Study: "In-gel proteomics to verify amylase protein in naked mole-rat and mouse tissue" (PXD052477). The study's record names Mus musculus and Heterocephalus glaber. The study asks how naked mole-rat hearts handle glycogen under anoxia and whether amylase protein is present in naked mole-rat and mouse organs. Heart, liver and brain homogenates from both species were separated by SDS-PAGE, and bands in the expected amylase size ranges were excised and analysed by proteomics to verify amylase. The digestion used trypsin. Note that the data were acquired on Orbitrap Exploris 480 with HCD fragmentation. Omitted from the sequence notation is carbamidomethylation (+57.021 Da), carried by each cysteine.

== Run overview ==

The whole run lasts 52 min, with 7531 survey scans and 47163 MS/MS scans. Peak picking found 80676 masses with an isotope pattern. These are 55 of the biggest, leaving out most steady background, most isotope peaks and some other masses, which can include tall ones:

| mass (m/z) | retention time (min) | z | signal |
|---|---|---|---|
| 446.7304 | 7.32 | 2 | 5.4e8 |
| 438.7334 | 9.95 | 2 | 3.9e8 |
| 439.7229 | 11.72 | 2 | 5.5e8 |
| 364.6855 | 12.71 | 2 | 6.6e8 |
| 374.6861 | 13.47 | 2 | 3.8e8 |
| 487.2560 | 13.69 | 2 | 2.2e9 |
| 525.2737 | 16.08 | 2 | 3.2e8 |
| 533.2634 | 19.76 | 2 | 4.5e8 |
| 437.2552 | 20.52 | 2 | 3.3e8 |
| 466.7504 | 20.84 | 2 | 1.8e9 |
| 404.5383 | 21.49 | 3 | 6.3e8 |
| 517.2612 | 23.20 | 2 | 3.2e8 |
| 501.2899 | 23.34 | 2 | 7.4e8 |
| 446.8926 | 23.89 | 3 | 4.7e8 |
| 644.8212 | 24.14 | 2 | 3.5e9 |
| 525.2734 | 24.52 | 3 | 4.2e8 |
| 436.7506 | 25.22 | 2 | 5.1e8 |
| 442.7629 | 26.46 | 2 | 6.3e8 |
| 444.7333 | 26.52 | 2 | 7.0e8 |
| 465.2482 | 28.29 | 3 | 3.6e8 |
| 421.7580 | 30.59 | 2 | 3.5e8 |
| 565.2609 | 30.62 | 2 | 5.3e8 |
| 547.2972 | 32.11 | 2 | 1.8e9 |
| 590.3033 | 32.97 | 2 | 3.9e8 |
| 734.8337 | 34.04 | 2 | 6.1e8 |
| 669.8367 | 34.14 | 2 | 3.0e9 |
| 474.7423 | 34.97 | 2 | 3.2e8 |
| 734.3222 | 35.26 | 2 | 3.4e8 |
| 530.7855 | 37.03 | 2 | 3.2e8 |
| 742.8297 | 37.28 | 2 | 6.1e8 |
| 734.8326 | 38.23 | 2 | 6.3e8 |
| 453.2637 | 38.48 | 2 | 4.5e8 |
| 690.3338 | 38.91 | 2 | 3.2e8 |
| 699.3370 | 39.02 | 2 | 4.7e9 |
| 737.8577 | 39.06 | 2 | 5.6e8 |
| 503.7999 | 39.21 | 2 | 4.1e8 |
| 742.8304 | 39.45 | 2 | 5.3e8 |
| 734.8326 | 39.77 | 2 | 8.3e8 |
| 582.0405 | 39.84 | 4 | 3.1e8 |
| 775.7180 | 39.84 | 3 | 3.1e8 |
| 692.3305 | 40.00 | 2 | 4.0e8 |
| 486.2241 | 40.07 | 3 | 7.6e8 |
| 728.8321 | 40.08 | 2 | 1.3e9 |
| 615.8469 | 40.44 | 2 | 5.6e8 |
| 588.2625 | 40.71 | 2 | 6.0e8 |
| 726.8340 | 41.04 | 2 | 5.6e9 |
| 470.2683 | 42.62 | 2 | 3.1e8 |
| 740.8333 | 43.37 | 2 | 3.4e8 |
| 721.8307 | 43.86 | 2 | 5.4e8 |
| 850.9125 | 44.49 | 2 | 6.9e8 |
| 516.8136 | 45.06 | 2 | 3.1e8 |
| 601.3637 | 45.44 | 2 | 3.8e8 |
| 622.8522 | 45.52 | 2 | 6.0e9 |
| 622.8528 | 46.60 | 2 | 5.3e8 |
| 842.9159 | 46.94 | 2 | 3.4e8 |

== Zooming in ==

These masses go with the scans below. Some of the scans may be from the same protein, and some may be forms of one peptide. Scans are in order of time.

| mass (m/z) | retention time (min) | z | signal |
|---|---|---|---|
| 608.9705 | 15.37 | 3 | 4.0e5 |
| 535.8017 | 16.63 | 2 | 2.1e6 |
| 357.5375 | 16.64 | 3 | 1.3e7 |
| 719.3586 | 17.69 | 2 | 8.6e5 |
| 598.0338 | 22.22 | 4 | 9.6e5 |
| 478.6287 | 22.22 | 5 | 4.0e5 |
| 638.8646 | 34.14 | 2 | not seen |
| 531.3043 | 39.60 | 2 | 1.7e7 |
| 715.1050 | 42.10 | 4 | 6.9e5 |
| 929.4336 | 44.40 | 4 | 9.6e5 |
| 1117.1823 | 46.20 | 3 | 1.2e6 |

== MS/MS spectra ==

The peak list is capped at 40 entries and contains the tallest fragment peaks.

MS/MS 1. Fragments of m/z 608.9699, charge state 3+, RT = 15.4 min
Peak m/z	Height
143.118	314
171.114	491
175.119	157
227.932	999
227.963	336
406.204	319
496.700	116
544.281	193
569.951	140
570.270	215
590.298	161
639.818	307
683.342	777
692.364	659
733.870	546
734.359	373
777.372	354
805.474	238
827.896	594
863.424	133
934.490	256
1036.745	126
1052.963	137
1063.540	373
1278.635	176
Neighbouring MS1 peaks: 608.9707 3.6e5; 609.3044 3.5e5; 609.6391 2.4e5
Top hit: VATSTSSQEELGTKGSSR - 99%
Source protein: Hematological and neurological expressed 1-like protein (HN1L, A0A0P6J992, Heterocephalus glaber)
Assigned peaks: {"175.119": "y(1)", "406.204": "y(4)", "692.364": "y(7)", "934.490": "y(9)", "1063.540": "y(10)", "1278.635": "y(12)", "639.818": "y(12) 2+", "683.342": "y(13) 2+", "733.870": "y(14) 2+", "777.372": "y(15) 2+", "827.896": "y(16) 2+", "863.424": "y(17) 2+", "171.114": "b(2)", "143.118": "a(2)"}

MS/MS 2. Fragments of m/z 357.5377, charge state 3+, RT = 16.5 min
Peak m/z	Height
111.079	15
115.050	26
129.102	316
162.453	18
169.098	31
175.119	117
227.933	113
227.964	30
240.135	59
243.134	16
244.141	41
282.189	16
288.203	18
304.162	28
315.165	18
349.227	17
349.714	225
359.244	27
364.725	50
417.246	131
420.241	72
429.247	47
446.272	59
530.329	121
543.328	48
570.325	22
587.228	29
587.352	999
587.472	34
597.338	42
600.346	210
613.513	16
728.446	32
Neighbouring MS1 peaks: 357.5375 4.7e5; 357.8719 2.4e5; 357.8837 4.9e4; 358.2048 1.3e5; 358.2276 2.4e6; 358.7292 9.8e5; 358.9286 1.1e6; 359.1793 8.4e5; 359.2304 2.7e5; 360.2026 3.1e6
Top hit: GGVEKGPSALR - 99%
Source protein: Arginase (ARG1, A0A0P6JN26, Heterocephalus glaber)
Assigned peaks: {"175.119": "y(1)", "288.203": "y(2)", "359.244": "y(3)", "446.272": "y(4)", "543.328": "y(5)", "600.346": "y(6)", "728.446": "y(7)", "364.725": "y(7) 2+", "429.247": "y(8) 2+", "115.050": "b(2)", "420.241": "y(8)-H2O 2+", "304.162": "b(7)-H2O 2+", "315.165": "internal EKG"}

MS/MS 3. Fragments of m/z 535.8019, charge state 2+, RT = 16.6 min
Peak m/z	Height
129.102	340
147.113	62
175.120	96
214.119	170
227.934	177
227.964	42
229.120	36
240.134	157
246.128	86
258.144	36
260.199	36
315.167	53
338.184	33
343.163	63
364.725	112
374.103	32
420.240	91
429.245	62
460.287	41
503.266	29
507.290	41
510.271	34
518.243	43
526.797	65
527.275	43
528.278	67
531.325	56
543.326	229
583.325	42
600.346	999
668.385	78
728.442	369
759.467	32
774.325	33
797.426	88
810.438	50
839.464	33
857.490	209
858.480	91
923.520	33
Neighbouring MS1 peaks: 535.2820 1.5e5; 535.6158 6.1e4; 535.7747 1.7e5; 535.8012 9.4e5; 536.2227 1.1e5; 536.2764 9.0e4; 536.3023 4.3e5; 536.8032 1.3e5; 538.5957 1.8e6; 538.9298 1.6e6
The same neutral mass as scan 2, in a different charge state and at about the same time. The peaks in common include that scan's y(1), y(5), y(6), y(7), y(7) 2+ and y(8) 2+.
Top hit: GGVEKGPSALR - 99%
Source protein: Arginase (ARG1, A0A0P6JN26, Heterocephalus glaber)
Assigned peaks: {"175.120": "y(1)", "543.326": "y(5)", "600.346": "y(6)", "728.442": "y(7)", "364.725": "y(7) 2+", "857.490": "y(8)", "429.245": "y(8) 2+", "507.290": "y(10) 2+", "214.119": "b(3)", "343.163": "b(4)", "528.278": "b(6)", "583.325": "y(6)-NH3", "420.240": "y(8)-H2O 2+", "510.271": "b(6)-H2O", "315.167": "a(4)", "526.797": "precursor-H2O 2+", "229.120": "internal VE", "240.134": "internal EK-H2O", "258.144": "internal EK"}

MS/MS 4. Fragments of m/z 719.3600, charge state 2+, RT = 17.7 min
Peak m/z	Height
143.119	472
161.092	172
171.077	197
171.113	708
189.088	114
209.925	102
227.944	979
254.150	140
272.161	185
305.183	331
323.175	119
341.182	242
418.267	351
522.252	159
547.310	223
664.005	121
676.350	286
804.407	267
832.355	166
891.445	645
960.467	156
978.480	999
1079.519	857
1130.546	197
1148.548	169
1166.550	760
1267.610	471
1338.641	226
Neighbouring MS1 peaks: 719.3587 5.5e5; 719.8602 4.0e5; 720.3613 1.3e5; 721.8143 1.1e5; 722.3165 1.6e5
Compared with scan 1, the neutral mass is about 387.18 Da lighter. Shared peaks include that scan's b(2). Moved by the same mass: that scan's y(7) to 305.183 (y(3) here), y(9) to 547.310 (y(5) here), y(10) to 676.350 (y(6) here), y(12) to 891.445 (y(8) here).
Top hit: VATSTSSQEELGTK - 99%
Source protein: Hematological and neurological expressed 1-like protein (HN1L, A0A0P6J992, Heterocephalus glaber)
Assigned peaks: {"305.183": "y(3)", "418.267": "y(4)", "547.310": "y(5)", "676.350": "y(6)", "804.407": "y(7)", "891.445": "y(8)", "978.480": "y(9)", "1079.519": "y(10)", "1166.550": "y(11)", "1267.610": "y(12)", "1338.641": "y(13)", "171.113": "b(2)", "272.161": "b(3)", "960.467": "y(9)-H2O", "1148.548": "y(11)-H2O", "254.150": "b(3)-H2O", "341.182": "b(4)-H2O", "143.119": "a(2)", "161.092": "internal TS-CO", "171.077": "internal TS-H2O", "189.088": "internal TS"}

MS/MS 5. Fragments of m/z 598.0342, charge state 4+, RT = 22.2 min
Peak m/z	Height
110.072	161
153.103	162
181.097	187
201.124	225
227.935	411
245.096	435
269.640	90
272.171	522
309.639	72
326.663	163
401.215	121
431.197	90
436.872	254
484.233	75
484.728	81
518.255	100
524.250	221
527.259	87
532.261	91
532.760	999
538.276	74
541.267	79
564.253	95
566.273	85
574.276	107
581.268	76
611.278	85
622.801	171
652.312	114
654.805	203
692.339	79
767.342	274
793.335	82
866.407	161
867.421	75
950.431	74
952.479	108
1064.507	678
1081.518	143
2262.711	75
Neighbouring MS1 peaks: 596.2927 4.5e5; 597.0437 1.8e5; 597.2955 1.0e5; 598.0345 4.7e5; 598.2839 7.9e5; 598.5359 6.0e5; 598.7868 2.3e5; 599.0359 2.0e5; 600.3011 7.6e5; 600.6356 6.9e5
Top hit: EVDHTKELEPM[+15.9949]PTVDNHEPR - 99%
Source protein: Hematological and neurological expressed 1-like protein (HN1L, A0A0P6J992, Heterocephalus glaber)
Assigned peaks: {"272.171": "y(2)", "401.215": "y(3)", "538.276": "y(4)", "269.640": "y(4) 2+", "652.312": "y(5)", "326.663": "y(5) 2+", "767.342": "y(6)", "866.407": "y(7)", "484.233": "y(8) 2+", "1064.507": "y(9)", "532.760": "y(9) 2+", "654.805": "y(11) 2+", "436.872": "y(11) 3+", "952.479": "b(8)", "1081.518": "b(9)", "541.267": "b(9) 2+", "950.431": "y(8)-NH3", "524.250": "y(9)-NH3 2+", "622.801": "y(11)-CH4SO 2+", "692.339": "b(6)-H2O", "532.261": "b(9)-H2O 2+", "581.268": "b(10)-NH3 2+", "201.124": "a(2)", "245.096": "internal PM[+15.9949]", "110.072": "H immonium"}

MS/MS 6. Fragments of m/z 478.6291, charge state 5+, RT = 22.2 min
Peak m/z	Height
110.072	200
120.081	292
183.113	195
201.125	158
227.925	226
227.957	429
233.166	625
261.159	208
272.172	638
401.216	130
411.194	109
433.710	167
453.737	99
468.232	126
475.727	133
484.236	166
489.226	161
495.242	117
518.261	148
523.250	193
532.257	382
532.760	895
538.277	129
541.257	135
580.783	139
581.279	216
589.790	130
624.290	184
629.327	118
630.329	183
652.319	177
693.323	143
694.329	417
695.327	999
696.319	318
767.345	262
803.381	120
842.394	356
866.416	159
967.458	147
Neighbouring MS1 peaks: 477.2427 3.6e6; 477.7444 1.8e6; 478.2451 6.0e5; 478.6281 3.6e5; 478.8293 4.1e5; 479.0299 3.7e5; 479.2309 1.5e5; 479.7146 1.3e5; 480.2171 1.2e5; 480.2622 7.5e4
Same neutral mass as scan 5, in a different charge state and at about the same time. Shared peaks include that scan's y(2), y(3), y(4), y(5), y(6), y(7), y(8) 2+ and y(9) 2+.
Top hit: EVDHTKELEPM[+15.9949]PTVDNHEPR - 99%
Source protein: Hematological and neurological expressed 1-like protein (HN1L, A0A0P6J992, Heterocephalus glaber)
Assigned peaks: {"272.172": "y(2)", "401.216": "y(3)", "538.277": "y(4)", "652.319": "y(5)", "767.345": "y(6)", "866.416": "y(7)", "433.710": "y(7) 2+", "967.458": "y(8)", "484.236": "y(8) 2+", "532.760": "y(9) 2+", "541.257": "b(9) 2+", "589.790": "b(10) 2+", "475.727": "y(8)-NH3 2+", "693.323": "b(6)-NH3", "411.194": "b(7)-H2O 2+", "468.232": "b(8)-NH3 2+", "532.257": "b(9)-H2O 2+", "580.783": "b(10)-H2O 2+", "581.279": "b(10)-NH3 2+", "803.381": "b(14)-NH3 2+", "201.125": "a(2)", "110.072": "H immonium"}

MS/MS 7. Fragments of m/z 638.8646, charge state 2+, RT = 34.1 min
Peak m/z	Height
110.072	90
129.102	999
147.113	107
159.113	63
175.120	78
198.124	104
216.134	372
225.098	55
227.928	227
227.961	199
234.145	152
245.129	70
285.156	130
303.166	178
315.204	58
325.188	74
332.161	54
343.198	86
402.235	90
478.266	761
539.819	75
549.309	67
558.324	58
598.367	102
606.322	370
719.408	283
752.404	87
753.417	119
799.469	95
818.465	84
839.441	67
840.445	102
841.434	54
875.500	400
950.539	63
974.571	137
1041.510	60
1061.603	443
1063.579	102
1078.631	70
Top hit: SKSVGVIGAPFSK - 90%
Source protein: Arginase (ARG1, A0A0P6JN26, Heterocephalus glaber)
Assigned peaks: {"147.113": "y(1)", "234.145": "y(2)", "478.266": "y(4)", "549.309": "y(5)", "606.322": "y(6)", "719.408": "y(7)", "875.500": "y(9)", "974.571": "y(10)", "1061.603": "y(11)", "216.134": "b(2)", "303.166": "b(3)", "402.235": "b(4)", "558.324": "b(6)", "799.469": "b(9)", "129.102": "y(1)-H2O", "198.124": "b(2)-H2O", "285.156": "b(3)-H2O", "245.129": "internal PF", "315.204": "internal KSV", "332.161": "internal PFS", "343.198": "internal SVGV"}

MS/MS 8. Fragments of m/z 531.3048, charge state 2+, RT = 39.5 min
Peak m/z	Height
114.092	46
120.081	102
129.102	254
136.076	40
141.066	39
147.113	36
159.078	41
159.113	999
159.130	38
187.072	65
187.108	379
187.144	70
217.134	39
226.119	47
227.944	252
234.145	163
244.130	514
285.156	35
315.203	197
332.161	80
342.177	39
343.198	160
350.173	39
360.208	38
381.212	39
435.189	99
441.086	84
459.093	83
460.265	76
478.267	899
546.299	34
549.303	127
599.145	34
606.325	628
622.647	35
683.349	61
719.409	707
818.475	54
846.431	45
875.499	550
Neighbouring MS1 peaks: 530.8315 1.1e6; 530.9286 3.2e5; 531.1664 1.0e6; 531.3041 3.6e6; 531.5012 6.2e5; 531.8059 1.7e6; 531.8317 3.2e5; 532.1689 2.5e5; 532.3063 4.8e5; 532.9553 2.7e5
Against scan 7, this peptide measures about 215.12 Da lighter. The peaks in common include scan 7's y(1), y(2), y(4), y(5), y(6), y(7) and y(9). Moved by the same mass: scan 7's b(6) to 343.198 (b(4) here).
Top hit: SVGVIGAPFSK - 99%
Source protein: Arginase (ARG1, A0A0P6JN26, Heterocephalus glaber)
Assigned peaks: {"147.113": "y(1)", "234.145": "y(2)", "381.212": "y(3)", "478.267": "y(4)", "549.303": "y(5)", "606.325": "y(6)", "719.409": "y(7)", "360.208": "y(7) 2+", "818.475": "y(8)", "875.499": "y(9)", "187.108": "b(2)", "244.130": "b(3)", "343.198": "b(4)", "129.102": "y(1)-H2O", "226.119": "b(3)-H2O", "159.113": "a(2)", "315.203": "a(4)", "332.161": "internal PFS", "120.081": "F immonium"}

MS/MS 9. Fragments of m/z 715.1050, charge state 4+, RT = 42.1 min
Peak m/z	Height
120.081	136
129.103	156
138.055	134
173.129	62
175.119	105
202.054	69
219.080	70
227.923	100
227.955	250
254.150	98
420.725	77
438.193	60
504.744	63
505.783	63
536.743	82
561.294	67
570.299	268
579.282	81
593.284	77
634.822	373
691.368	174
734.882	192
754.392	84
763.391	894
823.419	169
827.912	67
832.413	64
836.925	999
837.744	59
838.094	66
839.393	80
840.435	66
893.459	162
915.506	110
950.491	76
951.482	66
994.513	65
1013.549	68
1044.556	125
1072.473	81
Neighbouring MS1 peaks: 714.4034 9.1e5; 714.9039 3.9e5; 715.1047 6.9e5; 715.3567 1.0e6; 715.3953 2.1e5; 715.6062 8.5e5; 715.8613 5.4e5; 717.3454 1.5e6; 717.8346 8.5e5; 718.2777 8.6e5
Top hit: AM[+15.9949]KPPGGESSNLFGSLEEAVPSNRPNR - 99%
Source protein: Hematological and neurological expressed 1-like protein (HN1L, A0A0P6J992, Heterocephalus glaber)
Assigned peaks: {"175.119": "y(1)", "840.435": "y(7)", "420.725": "y(7) 2+", "505.783": "y(9) 2+", "570.299": "y(10) 2+", "634.822": "y(11) 2+", "691.368": "y(12) 2+", "734.882": "y(13) 2+", "763.391": "y(14) 2+", "836.925": "y(15) 2+", "893.459": "y(16) 2+", "950.491": "y(17) 2+", "837.744": "y(24) 3+", "219.080": "b(2)", "1072.473": "b(11)", "536.743": "b(11) 2+", "593.284": "b(12) 2+", "823.419": "y(7)-NH3", "561.294": "y(10)-H2O 2+", "754.392": "y(14)-H2O 2+", "827.912": "y(15)-H2O 2+", "120.081": "F immonium"}

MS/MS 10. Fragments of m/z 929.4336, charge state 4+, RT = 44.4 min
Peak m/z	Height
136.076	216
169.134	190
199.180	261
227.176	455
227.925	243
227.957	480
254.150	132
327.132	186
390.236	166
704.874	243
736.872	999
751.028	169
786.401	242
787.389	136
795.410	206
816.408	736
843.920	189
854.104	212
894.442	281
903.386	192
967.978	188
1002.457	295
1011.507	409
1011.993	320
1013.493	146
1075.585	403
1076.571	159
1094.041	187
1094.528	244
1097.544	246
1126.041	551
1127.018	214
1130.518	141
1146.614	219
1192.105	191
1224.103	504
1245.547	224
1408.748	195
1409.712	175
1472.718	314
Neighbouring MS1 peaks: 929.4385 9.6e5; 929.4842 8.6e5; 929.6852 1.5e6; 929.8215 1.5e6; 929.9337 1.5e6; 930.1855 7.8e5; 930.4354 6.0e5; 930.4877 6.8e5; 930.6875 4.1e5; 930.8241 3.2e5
Top hit: LKEQECDVQDYGDLSFTDVPNDAPFGIM[+15.9949]KNPR - 90%
Source protein: Arginase (ARG1, A0A0P6JN26, Heterocephalus glaber)
Assigned peaks: {"1075.585": "y(9)", "1146.614": "y(10)", "736.872": "y(13) 2+", "786.401": "y(14) 2+", "843.920": "y(15) 2+", "894.442": "y(16) 2+", "967.978": "y(17) 2+", "903.386": "b(7)", "1002.457": "b(8)", "1130.518": "b(9)", "1245.547": "b(10)", "704.874": "y(13)-CH4SO 2+", "327.132": "internal PND", "136.076": "Y immonium"}

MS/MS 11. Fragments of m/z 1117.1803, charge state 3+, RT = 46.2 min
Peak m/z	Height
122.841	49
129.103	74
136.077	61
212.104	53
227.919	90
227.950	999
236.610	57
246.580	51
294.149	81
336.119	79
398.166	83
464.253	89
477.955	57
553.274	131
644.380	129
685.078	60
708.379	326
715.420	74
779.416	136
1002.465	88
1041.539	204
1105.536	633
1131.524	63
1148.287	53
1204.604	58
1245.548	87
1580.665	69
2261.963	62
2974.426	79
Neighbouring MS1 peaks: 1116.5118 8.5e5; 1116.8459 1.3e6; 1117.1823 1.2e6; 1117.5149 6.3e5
Top hit: LKEQECDVQDYGDLSFTDVPNDAPFGIM[+15.9949]K selected as M+2 - 90%
Source protein: Arginase (ARG1, A0A0P6JN26, Heterocephalus glaber)
Assigned peaks: {"294.149": "y(2)", "464.253": "y(4)", "708.379": "y(6)", "779.416": "y(7)", "1105.536": "y(10)", "553.274": "y(10) 2+", "1204.604": "y(11)", "1002.465": "b(8)", "1245.548": "b(10)", "1580.665": "b(13)", "129.103": "y(1)-H2O", "644.380": "y(6)-CH4SO", "715.420": "y(7)-CH4SO", "1041.539": "y(10)-CH4SO", "212.104": "internal PN", "336.119": "internal DYG", "136.077": "Y immonium"}

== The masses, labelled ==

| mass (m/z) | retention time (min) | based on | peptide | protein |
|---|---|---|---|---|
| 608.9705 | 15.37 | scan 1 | VATSTSSQEELGTKGSSR | HN1L |
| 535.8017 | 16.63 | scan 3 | GGVEKGPSALR | ARG1 |
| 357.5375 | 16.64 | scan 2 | GGVEKGPSALR | ARG1 |
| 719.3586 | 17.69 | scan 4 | VATSTSSQEELGTK | HN1L |
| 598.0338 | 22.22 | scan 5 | EVDHTKELEPM[+15.9949]PTVDNHEPR | HN1L |
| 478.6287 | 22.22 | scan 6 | EVDHTKELEPM[+15.9949]PTVDNHEPR | HN1L |
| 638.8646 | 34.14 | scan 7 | SKSVGVIGAPFSK | ARG1 |
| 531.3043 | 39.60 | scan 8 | SVGVIGAPFSK | ARG1 |
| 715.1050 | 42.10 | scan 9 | AM[+15.9949]KPPGGESSNLFGSLEEAVPSNRPNR | HN1L |
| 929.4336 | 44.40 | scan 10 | LKEQECDVQDYGDLSFTDVPNDAPFGIM[+15.9949]KNPR | ARG1 |
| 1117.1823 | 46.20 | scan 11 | LKEQECDVQDYGDLSFTDVPNDAPFGIM[+15.9949]K selected as M+2 | ARG1 |

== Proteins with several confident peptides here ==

- Scans 1, 4, 5, 6 and 9: 4 peptides of Hematological and neurological expressed 1-like protein (HN1L, A0A0P6J992, Heterocephalus glaber). These scans cover residues 16-42 and 129-166 of its 190 residues.
- Scans 2, 3, 7, 8, 10 and 11: 5 peptides of Arginase (ARG1, A0A0P6JN26, Heterocephalus glaber). These scans cover residues 5-17, 22-32 and 40-71 of its 323 residues.